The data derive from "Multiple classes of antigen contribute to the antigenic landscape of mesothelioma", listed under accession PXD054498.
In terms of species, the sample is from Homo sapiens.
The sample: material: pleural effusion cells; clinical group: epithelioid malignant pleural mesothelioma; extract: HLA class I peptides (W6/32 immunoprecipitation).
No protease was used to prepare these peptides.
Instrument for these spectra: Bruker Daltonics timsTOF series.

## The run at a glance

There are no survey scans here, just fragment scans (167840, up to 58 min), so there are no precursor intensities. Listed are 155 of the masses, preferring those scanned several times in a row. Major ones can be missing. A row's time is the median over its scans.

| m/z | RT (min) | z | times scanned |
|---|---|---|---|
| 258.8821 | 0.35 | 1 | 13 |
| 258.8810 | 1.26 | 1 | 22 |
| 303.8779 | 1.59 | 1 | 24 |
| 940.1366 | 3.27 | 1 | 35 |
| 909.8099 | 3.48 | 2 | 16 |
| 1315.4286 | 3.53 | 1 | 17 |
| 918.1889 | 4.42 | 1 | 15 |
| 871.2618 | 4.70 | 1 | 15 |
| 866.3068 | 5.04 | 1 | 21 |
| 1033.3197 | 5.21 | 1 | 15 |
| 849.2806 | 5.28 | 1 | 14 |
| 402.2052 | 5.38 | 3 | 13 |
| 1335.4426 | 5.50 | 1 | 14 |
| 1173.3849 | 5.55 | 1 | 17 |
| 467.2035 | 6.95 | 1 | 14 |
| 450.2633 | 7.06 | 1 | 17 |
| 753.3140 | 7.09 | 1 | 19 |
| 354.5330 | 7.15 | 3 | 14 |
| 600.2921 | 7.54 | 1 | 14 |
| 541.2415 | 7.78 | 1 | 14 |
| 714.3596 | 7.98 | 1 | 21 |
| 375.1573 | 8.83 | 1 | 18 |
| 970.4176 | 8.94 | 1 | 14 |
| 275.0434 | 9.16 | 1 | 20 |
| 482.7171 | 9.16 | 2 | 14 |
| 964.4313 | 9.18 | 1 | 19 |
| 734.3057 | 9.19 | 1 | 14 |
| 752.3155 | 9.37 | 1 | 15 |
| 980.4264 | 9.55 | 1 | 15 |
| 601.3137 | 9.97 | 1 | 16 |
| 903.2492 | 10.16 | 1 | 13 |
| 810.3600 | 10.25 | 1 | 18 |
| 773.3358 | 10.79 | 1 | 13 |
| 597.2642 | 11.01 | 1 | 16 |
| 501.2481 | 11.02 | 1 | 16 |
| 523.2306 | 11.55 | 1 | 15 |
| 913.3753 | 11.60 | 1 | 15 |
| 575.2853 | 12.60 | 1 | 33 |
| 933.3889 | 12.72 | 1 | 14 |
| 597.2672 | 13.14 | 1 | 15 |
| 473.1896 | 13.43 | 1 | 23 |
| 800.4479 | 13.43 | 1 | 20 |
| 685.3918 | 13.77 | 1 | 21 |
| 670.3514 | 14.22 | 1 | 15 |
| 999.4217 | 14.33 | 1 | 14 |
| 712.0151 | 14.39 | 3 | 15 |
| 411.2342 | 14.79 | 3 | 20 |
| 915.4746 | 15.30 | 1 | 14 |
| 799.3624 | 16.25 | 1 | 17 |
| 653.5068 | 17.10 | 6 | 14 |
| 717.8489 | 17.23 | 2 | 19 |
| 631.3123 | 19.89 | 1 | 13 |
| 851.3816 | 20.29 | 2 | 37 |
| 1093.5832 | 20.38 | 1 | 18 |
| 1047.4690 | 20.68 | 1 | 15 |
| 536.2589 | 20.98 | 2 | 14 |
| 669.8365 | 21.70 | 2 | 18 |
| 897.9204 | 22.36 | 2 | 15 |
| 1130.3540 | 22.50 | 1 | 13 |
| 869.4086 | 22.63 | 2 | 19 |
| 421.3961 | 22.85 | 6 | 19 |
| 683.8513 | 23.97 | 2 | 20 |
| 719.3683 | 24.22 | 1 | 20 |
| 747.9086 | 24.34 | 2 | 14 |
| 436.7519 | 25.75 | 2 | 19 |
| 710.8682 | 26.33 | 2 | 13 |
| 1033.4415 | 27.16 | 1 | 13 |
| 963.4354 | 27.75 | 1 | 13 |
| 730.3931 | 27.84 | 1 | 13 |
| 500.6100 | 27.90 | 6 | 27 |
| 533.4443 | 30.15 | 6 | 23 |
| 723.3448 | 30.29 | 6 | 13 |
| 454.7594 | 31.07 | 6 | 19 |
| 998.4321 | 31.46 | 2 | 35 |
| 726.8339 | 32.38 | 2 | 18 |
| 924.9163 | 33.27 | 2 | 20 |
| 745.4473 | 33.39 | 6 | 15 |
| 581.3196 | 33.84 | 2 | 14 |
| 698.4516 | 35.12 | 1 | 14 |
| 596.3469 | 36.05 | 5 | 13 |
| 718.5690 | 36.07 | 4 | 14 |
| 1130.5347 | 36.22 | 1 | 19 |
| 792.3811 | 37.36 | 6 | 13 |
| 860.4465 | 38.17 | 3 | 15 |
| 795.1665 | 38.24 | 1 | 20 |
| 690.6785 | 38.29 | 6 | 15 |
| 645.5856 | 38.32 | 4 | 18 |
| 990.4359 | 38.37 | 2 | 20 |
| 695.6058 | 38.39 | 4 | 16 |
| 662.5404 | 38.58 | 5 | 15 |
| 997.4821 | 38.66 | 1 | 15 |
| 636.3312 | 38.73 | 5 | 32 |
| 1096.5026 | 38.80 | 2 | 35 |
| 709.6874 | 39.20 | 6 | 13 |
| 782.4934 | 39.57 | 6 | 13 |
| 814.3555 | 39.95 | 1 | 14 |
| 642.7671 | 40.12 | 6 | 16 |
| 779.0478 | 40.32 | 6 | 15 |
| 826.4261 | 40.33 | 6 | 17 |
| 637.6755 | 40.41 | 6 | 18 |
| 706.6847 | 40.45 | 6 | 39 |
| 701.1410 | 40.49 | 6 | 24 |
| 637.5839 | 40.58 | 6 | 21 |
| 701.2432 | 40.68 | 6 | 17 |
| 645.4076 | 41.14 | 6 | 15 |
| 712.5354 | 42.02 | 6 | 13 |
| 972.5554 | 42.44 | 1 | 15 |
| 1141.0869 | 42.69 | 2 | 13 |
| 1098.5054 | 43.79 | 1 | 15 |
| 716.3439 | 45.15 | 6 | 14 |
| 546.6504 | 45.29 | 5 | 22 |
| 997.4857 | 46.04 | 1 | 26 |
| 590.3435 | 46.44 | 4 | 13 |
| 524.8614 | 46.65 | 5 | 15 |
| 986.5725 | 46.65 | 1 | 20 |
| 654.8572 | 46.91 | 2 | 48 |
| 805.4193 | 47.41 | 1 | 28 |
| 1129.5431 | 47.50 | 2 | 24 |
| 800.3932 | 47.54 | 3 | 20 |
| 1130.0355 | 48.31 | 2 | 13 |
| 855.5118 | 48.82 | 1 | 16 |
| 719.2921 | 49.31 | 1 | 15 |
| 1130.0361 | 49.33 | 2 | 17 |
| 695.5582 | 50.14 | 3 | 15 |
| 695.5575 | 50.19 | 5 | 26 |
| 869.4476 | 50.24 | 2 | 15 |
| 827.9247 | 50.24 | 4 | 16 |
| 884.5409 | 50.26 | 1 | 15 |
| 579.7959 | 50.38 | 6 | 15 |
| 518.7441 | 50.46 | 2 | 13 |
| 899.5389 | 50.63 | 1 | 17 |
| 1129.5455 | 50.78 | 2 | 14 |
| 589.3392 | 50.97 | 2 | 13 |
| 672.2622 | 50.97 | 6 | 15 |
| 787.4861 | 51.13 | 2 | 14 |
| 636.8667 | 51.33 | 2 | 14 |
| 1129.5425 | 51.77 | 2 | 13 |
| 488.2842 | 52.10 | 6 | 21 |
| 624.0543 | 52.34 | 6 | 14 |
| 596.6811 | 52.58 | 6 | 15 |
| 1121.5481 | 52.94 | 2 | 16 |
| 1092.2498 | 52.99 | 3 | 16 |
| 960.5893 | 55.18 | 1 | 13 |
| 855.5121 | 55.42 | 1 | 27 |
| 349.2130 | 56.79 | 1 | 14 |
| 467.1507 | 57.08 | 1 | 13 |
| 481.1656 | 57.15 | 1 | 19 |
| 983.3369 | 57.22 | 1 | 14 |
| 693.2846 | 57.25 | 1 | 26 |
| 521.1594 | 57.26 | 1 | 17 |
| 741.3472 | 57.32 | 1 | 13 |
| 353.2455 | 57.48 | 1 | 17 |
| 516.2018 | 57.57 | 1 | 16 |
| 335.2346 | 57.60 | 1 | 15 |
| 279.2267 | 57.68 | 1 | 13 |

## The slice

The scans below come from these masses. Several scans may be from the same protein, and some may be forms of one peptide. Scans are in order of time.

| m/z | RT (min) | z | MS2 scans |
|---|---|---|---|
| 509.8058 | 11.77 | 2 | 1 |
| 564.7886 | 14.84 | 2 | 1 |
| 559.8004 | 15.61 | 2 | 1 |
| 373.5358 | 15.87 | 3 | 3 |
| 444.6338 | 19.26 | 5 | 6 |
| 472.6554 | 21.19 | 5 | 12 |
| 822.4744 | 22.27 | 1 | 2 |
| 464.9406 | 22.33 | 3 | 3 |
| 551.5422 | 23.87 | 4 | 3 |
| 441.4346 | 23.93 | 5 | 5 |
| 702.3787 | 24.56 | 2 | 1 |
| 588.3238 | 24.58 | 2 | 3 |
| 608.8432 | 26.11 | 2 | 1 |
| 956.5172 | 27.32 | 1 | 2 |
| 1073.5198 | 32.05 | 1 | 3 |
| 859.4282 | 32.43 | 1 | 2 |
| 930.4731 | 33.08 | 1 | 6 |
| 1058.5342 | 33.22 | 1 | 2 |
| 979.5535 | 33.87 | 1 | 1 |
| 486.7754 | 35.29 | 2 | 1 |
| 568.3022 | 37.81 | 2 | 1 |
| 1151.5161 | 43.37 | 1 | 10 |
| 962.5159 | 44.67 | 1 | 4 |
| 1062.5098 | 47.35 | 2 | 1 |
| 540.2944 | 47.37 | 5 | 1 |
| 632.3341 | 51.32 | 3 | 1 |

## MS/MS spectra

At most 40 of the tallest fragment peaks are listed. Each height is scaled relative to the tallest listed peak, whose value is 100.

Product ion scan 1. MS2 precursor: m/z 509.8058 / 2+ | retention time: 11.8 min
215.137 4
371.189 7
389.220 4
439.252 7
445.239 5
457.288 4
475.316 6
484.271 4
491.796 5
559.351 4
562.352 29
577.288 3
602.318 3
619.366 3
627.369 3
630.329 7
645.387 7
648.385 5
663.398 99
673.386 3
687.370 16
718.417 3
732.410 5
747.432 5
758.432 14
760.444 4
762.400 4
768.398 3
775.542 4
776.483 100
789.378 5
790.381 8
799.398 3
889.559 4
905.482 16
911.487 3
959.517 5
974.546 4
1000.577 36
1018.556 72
Assignments:
  776.483 y7+
  663.398 y6+
  562.352 y5+
  645.387 y6-H2O+
  439.252 b4-H2O+
  475.316 y4+
  215.137 a2+
  889.559 y8+
Peptide call: EIITSSIKK, 95%

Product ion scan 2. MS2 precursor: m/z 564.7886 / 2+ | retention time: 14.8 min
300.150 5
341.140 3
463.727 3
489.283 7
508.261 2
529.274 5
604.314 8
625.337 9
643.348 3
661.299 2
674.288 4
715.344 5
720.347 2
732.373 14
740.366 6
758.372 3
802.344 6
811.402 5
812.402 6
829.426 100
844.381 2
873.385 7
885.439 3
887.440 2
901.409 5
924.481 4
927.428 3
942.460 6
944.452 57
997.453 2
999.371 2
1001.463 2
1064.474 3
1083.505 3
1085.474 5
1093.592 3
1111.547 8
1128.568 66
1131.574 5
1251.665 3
Assignments:
  829.426 y6+
  1128.568 precursor+
  944.452 y7+
  732.373 y5+
  625.337 int. PQDRK
  604.314 y4+
  489.283 y3+
  812.402 y6-NH3+
  529.274 y8++
  715.344 y5-NH3+
  300.150 b3+
  924.481 b8+
  927.428 y7-NH3+
  463.727 y7-H2O++
  341.140 int. DPQ
Peptide call: ALDPQDRKW, 99%

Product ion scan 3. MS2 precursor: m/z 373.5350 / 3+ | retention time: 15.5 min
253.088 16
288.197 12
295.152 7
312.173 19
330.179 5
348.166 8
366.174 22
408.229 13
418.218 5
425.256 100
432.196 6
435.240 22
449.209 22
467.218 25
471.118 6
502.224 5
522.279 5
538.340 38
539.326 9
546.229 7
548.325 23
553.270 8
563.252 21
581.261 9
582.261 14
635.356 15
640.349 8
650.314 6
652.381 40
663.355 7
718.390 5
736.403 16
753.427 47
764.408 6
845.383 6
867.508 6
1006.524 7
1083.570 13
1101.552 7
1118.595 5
Assignments:
  425.256 y3+
  753.427 y6+
  652.381 y5+
  538.340 y4+
  467.218 b4+
  449.209 b4-H2O+
  366.174 b3+
  563.252 b5-H2O+
  253.088 b2+
  736.403 y6-NH3+
  635.356 y5-NH3+
  408.229 y3-NH3+
  288.197 y2+
  581.261 b5+
  348.166 b3-H2O+
  553.270 a5+
  1118.595 precursor+
Peptide call: DHLTNLHRL, 99%

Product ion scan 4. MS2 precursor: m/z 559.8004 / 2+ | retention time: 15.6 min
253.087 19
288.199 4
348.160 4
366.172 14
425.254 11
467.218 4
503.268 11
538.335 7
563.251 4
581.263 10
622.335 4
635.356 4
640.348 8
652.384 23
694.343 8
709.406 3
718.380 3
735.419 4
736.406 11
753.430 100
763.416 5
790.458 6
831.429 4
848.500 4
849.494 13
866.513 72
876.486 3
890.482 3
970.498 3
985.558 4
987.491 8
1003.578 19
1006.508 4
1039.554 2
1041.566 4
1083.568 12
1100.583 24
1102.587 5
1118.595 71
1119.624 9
The same neutral mass as scan 3, in a different charge state and at about the same time. The peaks in common include scan 3's b3+, b4+, b5+, y2+, y3+, y4+, y5+ and y6+.
Assignments:
  753.430 y6+
  866.513 y7+
  1118.595 precursor+
  652.384 y5+
  1003.578 y8+
  253.087 b2+
  366.172 b3+
  849.494 y7-NH3+
  736.406 y6-NH3+
  425.254 y3+
  581.263 b5+
  694.343 b6+
  987.491 b8+
  538.335 y4+
  563.251 b5-H2O+
  288.199 y2+
  985.558 y8-H2O+
  635.356 y5-NH3+
  735.419 y6-H2O+
  348.160 b3-H2O+
  467.218 b4+
  848.500 y7-H2O+
  970.498 b8-NH3+
Peptide call: DHLTNLHRL, 99%

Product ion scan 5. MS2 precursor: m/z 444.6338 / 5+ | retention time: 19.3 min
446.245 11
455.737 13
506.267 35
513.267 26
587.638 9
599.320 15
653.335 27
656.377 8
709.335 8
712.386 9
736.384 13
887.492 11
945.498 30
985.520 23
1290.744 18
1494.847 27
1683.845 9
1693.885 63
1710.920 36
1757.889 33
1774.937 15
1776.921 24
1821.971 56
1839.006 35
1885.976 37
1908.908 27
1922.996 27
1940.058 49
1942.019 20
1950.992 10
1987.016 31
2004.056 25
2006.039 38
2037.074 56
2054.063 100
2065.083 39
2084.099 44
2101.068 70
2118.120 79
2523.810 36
Assignments:
  2054.063 b17+
  2118.120 y17+
  2101.068 y17-NH3+
  1940.058 y16-CH4SO+
  1885.976 y15-NH3+
  1710.920 y14-CH4SO+
  506.267 y4+
  1839.006 y15-CH4SO+
  1757.889 y14-NH3+
  1987.016 y16-NH3+
  653.335 y5+
  2004.056 y16+
Peptide call: TNTKGKRRGTRYM(+15.99)FSRPF, 90%

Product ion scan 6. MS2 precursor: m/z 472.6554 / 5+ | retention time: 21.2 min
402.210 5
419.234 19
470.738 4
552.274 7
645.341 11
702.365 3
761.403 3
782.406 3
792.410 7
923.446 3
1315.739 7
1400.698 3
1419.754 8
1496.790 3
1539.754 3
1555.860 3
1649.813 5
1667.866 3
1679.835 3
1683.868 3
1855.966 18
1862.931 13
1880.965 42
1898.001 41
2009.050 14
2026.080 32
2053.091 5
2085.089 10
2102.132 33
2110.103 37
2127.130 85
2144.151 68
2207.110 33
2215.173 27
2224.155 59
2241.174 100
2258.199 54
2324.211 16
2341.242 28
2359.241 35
Assignments:
  2241.174 y18-NH3+
  2127.130 y17-NH3+
  2144.151 y17+
  2258.199 y18+
  1898.001 y15-NH3+
  2359.241 precursor+
  2026.080 y16-NH3+
  419.234 y3+
  645.341 y5-NH3+
  1419.754 b12+
  552.274 y8++
  792.410 y6-NH3+
  402.210 y3-NH3+
  470.738 y7++
  923.446 y7-NH3+
Peptide call: TNTKGKRRGTRYMFSRPFR, 90%

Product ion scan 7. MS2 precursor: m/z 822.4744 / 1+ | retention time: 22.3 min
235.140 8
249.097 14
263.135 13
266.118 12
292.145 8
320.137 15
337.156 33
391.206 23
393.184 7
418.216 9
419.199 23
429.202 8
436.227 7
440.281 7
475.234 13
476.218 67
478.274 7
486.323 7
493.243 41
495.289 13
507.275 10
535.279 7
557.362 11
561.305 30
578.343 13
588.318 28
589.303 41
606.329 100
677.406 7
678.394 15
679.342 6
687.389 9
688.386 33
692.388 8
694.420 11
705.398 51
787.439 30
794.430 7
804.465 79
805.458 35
Assignments:
  606.329 b6+
  804.465 precursor-H2O+
  476.218 b5-NH3+
  705.398 b7+
  589.303 b6-NH3+
  493.243 b5+
  805.458 precursor-NH3+
  688.386 b7-NH3+
  337.156 b3+
  588.318 b6-H2O+
  419.199 b4-NH3+
  475.234 b5-H2O+
  578.343 a6+
  266.118 b2+
  694.420 y7+
  557.362 y6+
  687.389 b7-H2O+
  418.216 b4-H2O+
  677.406 a7+
  436.227 b4+
  486.323 y5+
Peptide call: QHAVGIVV, 99%

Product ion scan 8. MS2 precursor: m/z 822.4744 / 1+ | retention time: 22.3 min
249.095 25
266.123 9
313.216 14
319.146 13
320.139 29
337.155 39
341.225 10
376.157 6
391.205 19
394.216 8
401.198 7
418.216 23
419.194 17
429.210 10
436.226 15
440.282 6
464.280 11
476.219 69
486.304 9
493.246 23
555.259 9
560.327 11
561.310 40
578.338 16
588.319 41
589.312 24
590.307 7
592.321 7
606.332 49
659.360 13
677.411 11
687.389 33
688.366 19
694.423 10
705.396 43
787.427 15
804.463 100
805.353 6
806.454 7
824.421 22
The same precursor as scan 7 and at about the same time. The peaks in common include that scan's b2+, b3+, b4+, b5+, b6+, b7+ and y7+.
Assignments:
  804.463 precursor-H2O+
  476.219 b5-NH3+
  606.332 b6+
  705.396 b7+
  588.319 b6-H2O+
  337.155 b3+
  687.389 b7-H2O+
  589.312 b6-NH3+
  493.246 b5+
  418.216 b4-H2O+
  688.366 b7-NH3+
  419.194 b4-NH3+
  578.338 a6+
  436.226 b4+
  677.411 a7+
  694.423 y7+
  266.123 b2+
  590.307 b6-NH3+ isotope
Peptide call: QHAVGIVV, 99%

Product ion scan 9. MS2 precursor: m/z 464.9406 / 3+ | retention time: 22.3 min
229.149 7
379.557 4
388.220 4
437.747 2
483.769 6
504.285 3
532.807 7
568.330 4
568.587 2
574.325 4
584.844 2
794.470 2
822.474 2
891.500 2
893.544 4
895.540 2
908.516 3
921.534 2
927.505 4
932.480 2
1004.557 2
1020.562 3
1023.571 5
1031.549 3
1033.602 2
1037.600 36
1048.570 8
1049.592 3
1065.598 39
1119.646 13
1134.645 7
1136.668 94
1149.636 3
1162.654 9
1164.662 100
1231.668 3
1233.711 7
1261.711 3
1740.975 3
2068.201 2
Assignments:
  1164.662 b10+
  1136.668 a10+
  1065.598 b9+
  1037.600 a9+
  1048.570 b9-NH3+
  1233.711 a11+
  229.149 y2+
  483.769 b8++
  574.325 b10-NH3++
  1261.711 b11+
  891.500 b7-H2O+
Peptide call: SRPFRKHGVVPL, 80%

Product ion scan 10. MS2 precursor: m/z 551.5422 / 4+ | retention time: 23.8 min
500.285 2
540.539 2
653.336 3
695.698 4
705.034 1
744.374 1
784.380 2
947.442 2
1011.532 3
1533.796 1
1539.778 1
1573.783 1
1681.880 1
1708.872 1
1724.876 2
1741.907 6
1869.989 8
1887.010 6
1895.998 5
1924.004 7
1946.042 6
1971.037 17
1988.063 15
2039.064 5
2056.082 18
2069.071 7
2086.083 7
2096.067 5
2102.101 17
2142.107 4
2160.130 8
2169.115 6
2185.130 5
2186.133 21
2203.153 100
Against scan 5, the neutral mass is about 15.99 Da lighter. The peaks in common include that scan's y5+. Shifted by that mass: that scan's y16+ to 1988.063, y17+ to 2102.101.
Assignments:
  2203.153 precursor+
  1971.037 y16-NH3+
  2102.101 y17+
  1988.063 y16+
  1869.989 y15-NH3+
  1924.004 b16-NH3+
  1741.907 y14-NH3+
  1887.010 y15+
  653.336 y5+
  784.380 y6+
  947.442 y7+
  500.285 b9++
  1533.796 b13-NH3+
  1573.783 y12+
Peptide call: TNTKGKRRGTRYMFSRPF, 90%

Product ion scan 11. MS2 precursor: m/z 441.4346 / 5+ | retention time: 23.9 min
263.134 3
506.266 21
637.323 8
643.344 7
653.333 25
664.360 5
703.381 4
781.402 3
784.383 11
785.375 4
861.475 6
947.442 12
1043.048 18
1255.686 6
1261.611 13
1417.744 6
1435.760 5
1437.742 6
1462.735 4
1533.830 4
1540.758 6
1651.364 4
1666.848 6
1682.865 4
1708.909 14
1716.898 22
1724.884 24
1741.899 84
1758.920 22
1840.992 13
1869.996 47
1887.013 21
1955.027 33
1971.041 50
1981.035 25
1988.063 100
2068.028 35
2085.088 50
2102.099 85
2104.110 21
Same neutral mass as scan 10, at another charge and at about the same time. Shared peaks include scan 10's y5+, y6+, y7+, y15+, y16+ and y17+.
Assignments:
  1988.063 y16+
  2102.099 y17+
  1741.899 y14-NH3+
  2085.088 y17-NH3+
  1971.041 y16-NH3+
  1869.996 y15-NH3+
  653.333 y5+
  1758.920 y14+
  1887.013 y15+
  506.266 y4+
  1043.048 y17-NH3++
  1261.611 y10+
  947.442 y7+
  784.383 y6+
  1417.744 y11+
  785.375 y6+ isotope
  1533.830 b13-NH3+
  263.134 y2+
Peptide call: TNTKGKRRGTRYMFSRPF, 99%

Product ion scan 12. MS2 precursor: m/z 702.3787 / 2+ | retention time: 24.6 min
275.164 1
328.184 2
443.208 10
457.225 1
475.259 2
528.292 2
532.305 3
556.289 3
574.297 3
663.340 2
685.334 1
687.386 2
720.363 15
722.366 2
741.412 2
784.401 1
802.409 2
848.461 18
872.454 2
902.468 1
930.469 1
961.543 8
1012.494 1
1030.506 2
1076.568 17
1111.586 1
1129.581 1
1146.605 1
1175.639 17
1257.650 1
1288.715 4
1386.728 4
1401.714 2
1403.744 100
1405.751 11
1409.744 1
Assignments:
  1403.744 precursor+
  848.461 y8+
  1076.568 y10+
  1175.639 y11+
  720.363 y7+
  443.208 b4+
  961.543 y9+
  1288.715 y12+
  556.289 b5+
  532.305 y5+
  663.340 y6+
  528.292 a5+
  1030.506 b10+
  328.184 b3+
  872.454 b8+
  741.412 b7+
  1129.581 b11+
  1257.650 b12+
  1111.586 b11-H2O+
  1012.494 b10-H2O+
  275.164 y2+
Peptide call: DIVDIKGMGTVQK, 99%

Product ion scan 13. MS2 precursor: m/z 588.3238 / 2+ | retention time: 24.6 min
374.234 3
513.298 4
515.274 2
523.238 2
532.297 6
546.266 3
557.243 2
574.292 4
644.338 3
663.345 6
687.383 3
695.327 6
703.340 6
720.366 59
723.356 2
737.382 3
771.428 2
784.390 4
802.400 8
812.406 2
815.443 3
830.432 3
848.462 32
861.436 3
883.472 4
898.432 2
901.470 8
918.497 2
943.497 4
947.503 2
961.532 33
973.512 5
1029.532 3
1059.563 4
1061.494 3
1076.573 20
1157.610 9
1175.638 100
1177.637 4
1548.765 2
Compared with scan 12, this peptide measures about 228.11 Da lighter. Recurring here: scan 12's y5+, y6+, y7+, y8+, y9+ and y10+. Shifted by that mass: scan 12's b7+ to 513.298 (b5+ here), b8+ to 644.338 (b6+ here), b10+ to 802.400 (b8+ here), b11+ to 901.470 (b9+ here), b12+ to 1029.532 (b10+ here).
Assignments:
  1175.638 precursor+
  720.366 y7+
  961.532 y9+
  848.462 y8+
  1076.573 y10+
  901.470 b9+
  802.400 b8+
  532.297 y5+
  703.340 y7-NH3+
  663.345 y6+
  784.390 b8-H2O+
  1059.563 y10-NH3+
  883.472 b9-H2O+
  513.298 b5+
  374.234 y3+
  644.338 b6+
  830.432 y8-H2O+
  1029.532 b10+
  515.274 b10++
Peptide call: VDIKGMGTVQK, 99%

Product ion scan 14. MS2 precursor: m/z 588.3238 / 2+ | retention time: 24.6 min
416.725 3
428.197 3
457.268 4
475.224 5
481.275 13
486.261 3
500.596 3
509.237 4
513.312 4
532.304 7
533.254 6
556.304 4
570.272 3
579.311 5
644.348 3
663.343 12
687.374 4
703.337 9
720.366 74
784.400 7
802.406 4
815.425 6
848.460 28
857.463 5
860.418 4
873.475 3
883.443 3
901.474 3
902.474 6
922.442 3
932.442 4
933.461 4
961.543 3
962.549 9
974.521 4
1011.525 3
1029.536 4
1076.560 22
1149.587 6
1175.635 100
The same precursor as scan 13 and at about the same time. Shared peaks include that scan's b9+, b10+, y5+, y6+, y7+, y8+, y9+ and y10+.
Assignments:
  1175.635 precursor+
  720.366 y7+
  848.460 y8+
  1076.560 y10+
  481.275 y9++
  663.343 y6+
  703.337 y7-NH3+
  532.304 y5+
  784.400 b8-H2O+
  579.311 precursor-H2O++
  1029.536 b10+
  457.268 y4-H2O+
  802.406 b8+
  961.543 y9+
  901.474 b9+
  873.475 a9+
  1011.525 b10-H2O+
Peptide call: VDIKGMGTVQK, 99%

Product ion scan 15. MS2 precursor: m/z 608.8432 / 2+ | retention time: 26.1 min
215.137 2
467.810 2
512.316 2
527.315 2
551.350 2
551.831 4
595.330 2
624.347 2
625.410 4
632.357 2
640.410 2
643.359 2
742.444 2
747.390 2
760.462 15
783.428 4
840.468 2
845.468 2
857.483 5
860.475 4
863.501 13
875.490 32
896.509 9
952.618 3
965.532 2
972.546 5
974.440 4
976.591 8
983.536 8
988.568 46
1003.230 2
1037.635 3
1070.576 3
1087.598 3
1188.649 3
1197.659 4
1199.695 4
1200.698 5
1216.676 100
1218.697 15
Assignments:
  1216.676 precursor+
  988.568 y9+
  875.490 y8+
  760.462 y7+
  896.509 b8+
  983.536 b9+
  857.483 y8-H2O+
  783.428 b7+
  1070.576 b10+
  742.444 y7-H2O+
  965.532 b9-H2O+
Peptide call: DIIDGRILSSK, 99%

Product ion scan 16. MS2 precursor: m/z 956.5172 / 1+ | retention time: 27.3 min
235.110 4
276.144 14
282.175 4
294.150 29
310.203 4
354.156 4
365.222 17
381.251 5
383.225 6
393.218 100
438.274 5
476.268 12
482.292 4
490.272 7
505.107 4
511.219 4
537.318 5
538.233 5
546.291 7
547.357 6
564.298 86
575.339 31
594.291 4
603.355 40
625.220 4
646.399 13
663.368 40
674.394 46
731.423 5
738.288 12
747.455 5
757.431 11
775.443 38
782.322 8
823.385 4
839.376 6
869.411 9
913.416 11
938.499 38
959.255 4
Assignments:
  393.218 b4+
  564.298 y5+
  674.394 b7+
  603.355 b6+
  663.368 y6+
  775.443 b8+
  938.499 precursor-H2O+
  294.150 b3+
  365.222 a4+
  646.399 a7+
  757.431 b8-H2O+
  490.272 b5+
  546.291 y5-H2O+
  383.225 int. PLAT
  381.251 int. VPLA
  354.156 y3+
  282.175 int. PLA
Peptide call: HGVVPLATY, 99%

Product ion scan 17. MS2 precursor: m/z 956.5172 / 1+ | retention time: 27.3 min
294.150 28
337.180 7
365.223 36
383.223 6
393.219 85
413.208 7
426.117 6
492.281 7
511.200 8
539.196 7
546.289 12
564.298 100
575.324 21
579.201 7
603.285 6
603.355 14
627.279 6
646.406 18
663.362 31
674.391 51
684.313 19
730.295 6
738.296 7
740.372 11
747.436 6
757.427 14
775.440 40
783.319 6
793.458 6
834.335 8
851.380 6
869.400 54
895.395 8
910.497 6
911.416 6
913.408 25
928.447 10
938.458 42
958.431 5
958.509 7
The same precursor as scan 16 and at about the same time. The peaks in common include that scan's b3+, b4+, b6+, b7+, b8+, y5+ and y6+.
Assignments:
  564.298 y5+
  393.219 b4+
  674.391 b7+
  775.440 b8+
  365.223 a4+
  663.362 y6+
  294.150 b3+
  646.406 a7+
  757.427 b8-H2O+
  603.355 b6+
  546.289 y5-H2O+
  747.436 a8+
  383.223 int. PLAT
Peptide call: HGVVPLATY, 99%

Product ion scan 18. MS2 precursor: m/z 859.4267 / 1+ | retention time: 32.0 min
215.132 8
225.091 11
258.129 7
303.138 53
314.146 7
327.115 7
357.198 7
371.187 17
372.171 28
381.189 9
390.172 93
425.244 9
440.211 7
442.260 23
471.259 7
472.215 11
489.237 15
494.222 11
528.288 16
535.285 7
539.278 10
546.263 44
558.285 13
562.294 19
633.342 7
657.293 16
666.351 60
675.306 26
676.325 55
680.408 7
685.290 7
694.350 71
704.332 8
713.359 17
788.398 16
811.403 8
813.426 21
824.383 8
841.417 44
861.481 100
Assignments:
  390.172 y3+
  694.350 b7+
  666.351 a7+
  676.325 b7-H2O+
  303.138 y2+
  546.263 y5+
  841.417 precursor-H2O+
  675.306 y6+
  371.187 b4+
  788.398 y7+
  657.293 y6-H2O+
  489.237 y4+
  539.278 b6-H2O+
  381.189 int. GVSH
Peptide call: ALEGVSHF, 99%

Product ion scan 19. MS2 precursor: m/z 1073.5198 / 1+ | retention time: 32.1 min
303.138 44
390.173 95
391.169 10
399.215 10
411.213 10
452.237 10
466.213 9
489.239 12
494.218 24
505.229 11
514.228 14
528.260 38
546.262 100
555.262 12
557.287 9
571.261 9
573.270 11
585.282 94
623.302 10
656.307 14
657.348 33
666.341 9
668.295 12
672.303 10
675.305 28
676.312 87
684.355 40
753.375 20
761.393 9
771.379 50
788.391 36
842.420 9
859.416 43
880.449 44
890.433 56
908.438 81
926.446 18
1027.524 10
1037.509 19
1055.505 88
Relative to scan 18, the neutral mass is about 214.09 Da heavier. Recurring here: scan 18's y2+, y3+, y4+, y5+, y6+ and y7+. Shifted by that mass: scan 18's b4+ to 585.282 (b6+ here), b7+ to 908.438 (b9+ here).
Assignments:
  546.262 y5+
  390.173 y3+
  585.282 b6+
  1055.505 precursor-H2O+
  908.438 b9+
  890.433 b9-H2O+
  771.379 b8+
  880.449 a9+
  303.138 y2+
  859.416 y8+
  684.355 b7+
  528.260 b5+
  788.391 y7+
  675.305 y6+
  753.375 b8-H2O+
  489.239 y4+
  399.215 b4+
  666.341 b7-H2O+
  557.287 a6+
Peptide call: DVALEGVSHF, 99%

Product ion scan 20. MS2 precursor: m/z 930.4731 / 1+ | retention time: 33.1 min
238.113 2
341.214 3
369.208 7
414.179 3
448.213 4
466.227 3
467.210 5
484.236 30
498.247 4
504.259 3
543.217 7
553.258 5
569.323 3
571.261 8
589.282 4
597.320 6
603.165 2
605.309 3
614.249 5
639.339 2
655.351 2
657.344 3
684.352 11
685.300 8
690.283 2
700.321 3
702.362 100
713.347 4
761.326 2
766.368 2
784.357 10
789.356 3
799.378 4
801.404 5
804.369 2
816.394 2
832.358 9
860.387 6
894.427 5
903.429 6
Assignments:
  702.362 y7+
  484.236 b5+
  684.352 y7-H2O+
  571.261 int. PTGLDS
  369.208 int. PTGL
  597.320 b6+
  799.378 b8+
  605.309 y6+
  504.259 y5+
  466.227 b5-H2O+
  569.323 a6+
Peptide call: EVPTGLDSI, 99%

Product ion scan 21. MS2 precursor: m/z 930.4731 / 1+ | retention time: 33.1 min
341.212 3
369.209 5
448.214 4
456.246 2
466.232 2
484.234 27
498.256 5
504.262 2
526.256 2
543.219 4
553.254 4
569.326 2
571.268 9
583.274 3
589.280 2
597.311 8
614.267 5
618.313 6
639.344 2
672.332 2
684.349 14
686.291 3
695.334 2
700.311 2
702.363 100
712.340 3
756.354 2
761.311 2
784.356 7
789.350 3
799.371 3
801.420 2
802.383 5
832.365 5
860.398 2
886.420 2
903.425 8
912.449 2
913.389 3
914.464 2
The same precursor as scan 20 and at about the same time. Recurring here: scan 20's b5+, b6+, b8+, y5+ and y7+.
Assignments:
  702.363 y7+
  484.234 b5+
  684.349 y7-H2O+
  571.268 int. PTGLDS
  597.311 b6+
  369.209 int. PTGL
  712.340 b7+
  799.371 b8+
  504.262 y5+
  569.326 a6+
  912.449 precursor-H2O+
  466.232 b5-H2O+
  801.420 y8+
Peptide call: EVPTGLDSI, 99%

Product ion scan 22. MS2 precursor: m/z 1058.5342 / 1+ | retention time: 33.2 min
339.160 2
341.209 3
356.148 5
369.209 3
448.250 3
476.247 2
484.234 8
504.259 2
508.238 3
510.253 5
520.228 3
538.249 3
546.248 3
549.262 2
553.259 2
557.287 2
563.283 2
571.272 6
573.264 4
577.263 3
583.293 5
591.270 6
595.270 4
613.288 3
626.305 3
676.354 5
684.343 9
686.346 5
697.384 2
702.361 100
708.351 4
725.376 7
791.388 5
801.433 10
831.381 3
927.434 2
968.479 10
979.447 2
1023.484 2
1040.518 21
Against scan 20, this peptide measures about 128.06 Da heavier. Shared peaks include scan 20's y5+ and y7+. Moved by the same mass: scan 20's b6+ to 725.376 (b7+ here), b8+ to 927.434 (b9+ here).
Assignments:
  702.361 y7+
  1040.518 precursor-H2O+
  801.433 y8+
  484.234 int. PTGLD
  725.376 b7+
  571.272 int. PTGLDS
  708.351 b7-NH3+
  595.270 b6-NH3+
  369.209 int. PTGL
  538.249 b5-NH3+
  697.384 a7+
  504.259 y5+
  927.434 b9+
Peptide call: QEVPTGLDSI, 99%
Looks chimeric with: EVFTGGISSY/1 at m/z 1059.49, with y3+ 356.148, b6+ 591.270, b8+ 791.388, y8+ 831.381

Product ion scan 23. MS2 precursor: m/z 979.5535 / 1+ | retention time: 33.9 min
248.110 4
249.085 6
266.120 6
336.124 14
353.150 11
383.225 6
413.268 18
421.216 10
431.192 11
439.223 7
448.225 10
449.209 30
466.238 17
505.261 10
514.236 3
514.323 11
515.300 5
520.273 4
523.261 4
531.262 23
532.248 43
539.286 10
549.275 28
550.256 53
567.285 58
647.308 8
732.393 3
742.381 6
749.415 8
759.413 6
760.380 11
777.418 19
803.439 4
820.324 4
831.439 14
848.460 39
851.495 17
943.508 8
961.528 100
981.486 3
Assignments:
  961.528 precursor-H2O+
  567.285 b5+
  550.256 b5-NH3+
  848.460 b8+
  449.209 b4-NH3+
  549.275 b5-H2O+
  777.418 b7+
  413.268 y4+
  466.238 b4+
  851.495 y8+
  831.439 b8-NH3+
  353.150 b3+
  760.380 b7-NH3+
  514.323 y5+
  448.225 b4-H2O+
  539.286 a5+
  749.415 a7+
  647.308 b6-NH3+
  439.223 int. HSIT
  266.120 b2+
  383.225 int. TPLA
  759.413 b7-H2O+
Peptide call: QHSITPLAL, 99%

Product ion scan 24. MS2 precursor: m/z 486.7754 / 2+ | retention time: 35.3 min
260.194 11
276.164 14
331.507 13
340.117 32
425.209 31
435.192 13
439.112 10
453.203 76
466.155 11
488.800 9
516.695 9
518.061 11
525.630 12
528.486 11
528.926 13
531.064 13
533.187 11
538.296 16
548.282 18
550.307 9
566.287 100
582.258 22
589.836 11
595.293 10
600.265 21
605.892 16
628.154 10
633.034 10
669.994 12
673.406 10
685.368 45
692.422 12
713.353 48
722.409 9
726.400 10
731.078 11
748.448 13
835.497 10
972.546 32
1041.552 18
Assignments:
  566.287 b5+
  453.203 b4+
  713.353 b6+
  685.368 a6+
  972.546 precursor+
  340.117 b3+
  425.209 a4+
  548.282 b5-H2O+
  538.296 a5+
  276.164 int. FK
  748.448 y6+
  435.192 b4-H2O+
  260.194 y2+
Peptide call: HSDIIFKL, 99%

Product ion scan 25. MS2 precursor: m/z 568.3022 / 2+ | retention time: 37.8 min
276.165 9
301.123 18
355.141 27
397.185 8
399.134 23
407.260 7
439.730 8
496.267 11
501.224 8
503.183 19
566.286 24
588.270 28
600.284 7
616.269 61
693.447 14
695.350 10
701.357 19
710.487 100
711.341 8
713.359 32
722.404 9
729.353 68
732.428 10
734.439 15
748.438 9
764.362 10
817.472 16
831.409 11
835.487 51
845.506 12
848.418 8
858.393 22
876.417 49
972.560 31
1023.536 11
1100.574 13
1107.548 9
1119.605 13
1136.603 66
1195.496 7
Compared with scan 24, the neutral mass is about 163.05 Da heavier. Recurring here: scan 24's y6+. Moved by the same mass: scan 24's b3+ to 503.183 (b4+ here), b4+ to 616.269 (b5+ here), b5+ to 729.353 (b6+ here), b6+ to 876.417 (b7+ here).
Assignments:
  729.353 b6+
  616.269 b5+
  835.487 y7+
  876.417 b7+
  972.560 y8+
  588.270 a5+
  858.393 b7-H2O+
  503.183 b4+
  701.357 a6+
  301.123 b2+
  817.472 y7-H2O+
  748.438 y6+
  276.165 int. FK
  711.341 b6-H2O+
  848.418 a7+
  407.260 y3+
Peptide call: YHSDIIFKL, 99%

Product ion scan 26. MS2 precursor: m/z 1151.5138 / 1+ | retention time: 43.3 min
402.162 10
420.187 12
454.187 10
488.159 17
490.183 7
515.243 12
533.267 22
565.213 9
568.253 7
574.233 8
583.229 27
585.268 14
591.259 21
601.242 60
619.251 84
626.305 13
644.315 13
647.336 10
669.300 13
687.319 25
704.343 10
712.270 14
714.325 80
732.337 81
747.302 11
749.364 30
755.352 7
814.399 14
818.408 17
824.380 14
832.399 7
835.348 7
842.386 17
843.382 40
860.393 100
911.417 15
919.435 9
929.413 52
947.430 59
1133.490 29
Assignments:
  860.393 b8+
  619.251 b6+
  732.337 b7+
  714.325 b7-H2O+
  601.242 b6-H2O+
  947.430 b9+
  929.413 b9-H2O+
  843.382 b8-NH3+
  1133.490 precursor-H2O+
  533.267 y4+
  591.259 a6+
  488.159 b5-H2O+
  842.386 b8-H2O+
  420.187 y3+
  704.343 a7+
  919.435 a9+
  832.399 a8+
Peptide call: ESSDSLLQSW, 90%

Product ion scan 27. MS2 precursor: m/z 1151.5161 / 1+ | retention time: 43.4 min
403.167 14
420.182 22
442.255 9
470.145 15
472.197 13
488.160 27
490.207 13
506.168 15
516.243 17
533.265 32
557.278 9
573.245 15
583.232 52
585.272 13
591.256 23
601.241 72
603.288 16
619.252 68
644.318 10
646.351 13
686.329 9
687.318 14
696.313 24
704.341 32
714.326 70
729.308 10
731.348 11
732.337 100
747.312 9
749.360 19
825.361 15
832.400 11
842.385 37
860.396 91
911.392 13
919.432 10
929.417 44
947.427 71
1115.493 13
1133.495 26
Same precursor as scan 26 and at about the same time. The peaks in common include that scan's b6+, b7+, b8+, b9+, y3+ and y4+.
Assignments:
  732.337 b7+
  860.396 b8+
  601.241 b6-H2O+
  947.427 b9+
  714.326 b7-H2O+
  619.252 b6+
  929.417 b9-H2O+
  842.385 b8-H2O+
  704.341 a7+
  533.265 y4+
  488.160 b5-H2O+
  1133.495 precursor-H2O+
  591.256 a6+
  420.182 y3+
  506.168 b5+
  646.351 y5+
  832.400 a8+
  919.432 a9+
Peptide call: ESSDSLLQSW, 99%

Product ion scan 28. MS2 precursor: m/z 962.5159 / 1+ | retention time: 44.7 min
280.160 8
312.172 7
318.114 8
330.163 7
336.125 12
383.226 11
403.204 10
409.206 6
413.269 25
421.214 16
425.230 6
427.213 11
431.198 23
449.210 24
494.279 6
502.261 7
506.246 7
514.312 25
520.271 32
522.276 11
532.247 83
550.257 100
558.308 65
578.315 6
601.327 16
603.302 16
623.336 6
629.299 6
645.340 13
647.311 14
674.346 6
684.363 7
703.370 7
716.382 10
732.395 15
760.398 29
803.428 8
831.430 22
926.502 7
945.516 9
Compared with scan 23, this peptide measures about 17.04 Da lighter. Shared peaks include scan 23's y4+ and y5+. Shifted by that mass: scan 23's b4+ to 449.210, b5+ to 550.257, b7+ to 760.398, b8+ to 831.430.
Assignments:
  550.257 b5+
  532.247 b5-H2O+
  760.398 b7+
  514.312 y5+
  413.269 y4+
  449.210 b4+
  431.198 b4-H2O+
  831.430 b8+
  421.214 a4+
  732.395 a7+
  647.311 b6+
  336.125 b3+
  383.226 int. TPLA
  945.516 precursor-NH3+
  803.428 a8+
  629.299 b6-H2O+
Peptide call: (-17.03)-QHSITPLAL, 99%

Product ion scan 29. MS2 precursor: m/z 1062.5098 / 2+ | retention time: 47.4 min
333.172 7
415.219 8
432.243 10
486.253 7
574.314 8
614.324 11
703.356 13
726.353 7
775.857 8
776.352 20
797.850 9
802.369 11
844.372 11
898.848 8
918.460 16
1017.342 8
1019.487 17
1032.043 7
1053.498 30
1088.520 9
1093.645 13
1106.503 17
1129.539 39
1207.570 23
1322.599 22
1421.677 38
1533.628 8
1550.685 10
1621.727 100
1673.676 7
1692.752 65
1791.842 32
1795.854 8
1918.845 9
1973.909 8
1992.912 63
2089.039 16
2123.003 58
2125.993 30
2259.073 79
Assignments:
  1621.727 b14+
  1692.752 b15+
  1992.912 b18+
  1421.677 b12+
  1791.842 b16+
  1053.498 precursor-H2O++
  1207.570 b10+
  1322.599 b11+
  1106.503 b9+
  1019.487 b8+
  703.356 y7+
  614.324 b5+
  802.369 b14-H2O++
  1550.685 b13+
  432.243 y4+
  1088.520 b9-H2O+
  574.314 y6+
  1533.628 b13-NH3+
  415.219 y4-NH3+
  775.857 b13++
  486.253 y5-NH3+
  333.172 y3+
Peptide call: (+42.01)-SSQIRQNYSTDVEAAVNSL, 99%

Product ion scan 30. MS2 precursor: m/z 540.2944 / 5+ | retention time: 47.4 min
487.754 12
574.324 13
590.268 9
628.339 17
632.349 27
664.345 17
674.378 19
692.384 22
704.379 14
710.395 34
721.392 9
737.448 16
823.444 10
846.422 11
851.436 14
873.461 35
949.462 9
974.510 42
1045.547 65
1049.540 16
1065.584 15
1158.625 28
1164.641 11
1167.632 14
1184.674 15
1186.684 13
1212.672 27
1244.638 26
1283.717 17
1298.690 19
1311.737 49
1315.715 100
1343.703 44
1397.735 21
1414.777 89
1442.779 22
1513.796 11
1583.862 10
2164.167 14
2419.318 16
Assignments:
  1315.715 a11+
  1414.777 a12+
  1045.547 y8+
  1343.703 b11+
  974.510 y7+
  873.461 y6+
  710.395 y5+
  1158.625 y9+
  1244.638 b10+
  1442.779 b12+
  1283.717 y21++
  628.339 y10++
  2419.318 y20+
  487.754 y7++
Peptide call: MFSRPFRKHGVVPLATYMRIYK, 90%

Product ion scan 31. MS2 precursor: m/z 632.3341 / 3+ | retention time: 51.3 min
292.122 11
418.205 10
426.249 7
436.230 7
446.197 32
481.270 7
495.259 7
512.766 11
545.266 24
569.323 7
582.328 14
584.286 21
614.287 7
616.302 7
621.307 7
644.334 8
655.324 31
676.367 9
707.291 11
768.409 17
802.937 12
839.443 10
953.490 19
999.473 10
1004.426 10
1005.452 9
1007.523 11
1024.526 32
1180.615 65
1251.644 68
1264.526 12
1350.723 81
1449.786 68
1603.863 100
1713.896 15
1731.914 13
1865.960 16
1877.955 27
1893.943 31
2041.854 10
Assignments: no assignments
Peptide call: no confident match

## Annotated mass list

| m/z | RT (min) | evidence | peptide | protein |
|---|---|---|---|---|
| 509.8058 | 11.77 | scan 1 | EIITSSIKK | BRK1 |
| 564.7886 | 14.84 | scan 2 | ALDPQDRKW | TNS3 |
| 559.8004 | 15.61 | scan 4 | DHLTNLHRL | FTL |
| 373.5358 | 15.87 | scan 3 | DHLTNLHRL | FTL |
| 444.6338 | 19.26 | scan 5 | TNTKGKRRGTRYM(+15.99)FSRPF | RPL21 |
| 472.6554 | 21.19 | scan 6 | TNTKGKRRGTRYMFSRPFR | RPL21 |
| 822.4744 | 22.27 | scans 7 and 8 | QHAVGIVV | RPL21 |
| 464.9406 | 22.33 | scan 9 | SRPFRKHGVVPL (uncertain) | RPL21, if the peptide is right |
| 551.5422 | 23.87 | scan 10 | TNTKGKRRGTRYMFSRPF | RPL21 |
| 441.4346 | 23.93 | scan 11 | TNTKGKRRGTRYMFSRPF | RPL21 |
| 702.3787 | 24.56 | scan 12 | DIVDIKGMGTVQK | RPL21 |
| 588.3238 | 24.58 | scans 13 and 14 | VDIKGMGTVQK | RPL21 |
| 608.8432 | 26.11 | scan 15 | DIIDGRILSSK | TNS3 |
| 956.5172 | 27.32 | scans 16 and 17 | HGVVPLATY | RPL21 |
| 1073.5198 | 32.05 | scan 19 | DVALEGVSHF | FTL |
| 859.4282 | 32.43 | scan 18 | ALEGVSHF | FTL |
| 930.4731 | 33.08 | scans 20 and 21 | EVPTGLDSI | ETS2 |
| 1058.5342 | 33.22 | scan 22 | QEVPTGLDSI | ETS2 |
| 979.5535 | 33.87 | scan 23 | QHSITPLAL | TNS3 |
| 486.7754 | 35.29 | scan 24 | HSDIIFKL | CYP4X1 |
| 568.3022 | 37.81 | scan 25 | YHSDIIFKL | CYP4X1 |
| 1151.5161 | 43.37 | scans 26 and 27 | ESSDSLLQSW | ETS2 |
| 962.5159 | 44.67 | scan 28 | (-17.03)-QHSITPLAL | TNS3 |
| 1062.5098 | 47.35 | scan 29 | (+42.01)-SSQIRQNYSTDVEAAVNSL | FTL |
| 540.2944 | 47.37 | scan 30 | MFSRPFRKHGVVPLATYMRIYK | RPL21 |
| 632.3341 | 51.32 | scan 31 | unknown | - |

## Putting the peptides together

- Scans 2, 15, 23 and 28: 3 peptides of Tensin-3 (TNS3, Q68CZ2). These scans cover residues 828-838, 1266-1274 and 1382-1390 of its 1445 residues.
- Scans 3, 4, 18, 19 and 29: 4 peptides of Ferritin light chain (FTL, P02792). These scans cover residues 2-20, 42-51 and 147-155 of its 175 residues.
- Scans 5, 6, 7, 8, 10, 11, 12, 13, 14, 16, 17 and 30: 7 peptides of Large ribosomal subunit protein eL21 (RPL21, P46778). These scans cover residues 2-35, 38-50 and 69-76 of its 160 residues. Scan 9 may belong here too.
- Scans 20, 21, 22, 26 and 27: 3 peptides of Protein C-ets-2 (ETS2, P15036). These scans cover residues 50-59 and 287-296 of its 469 residues.
- Scans 24 and 25: 2 peptides of Cytochrome P450 4X1 (CYP4X1, Q8N118). These scans cover residues 232-240 of its 509 residues.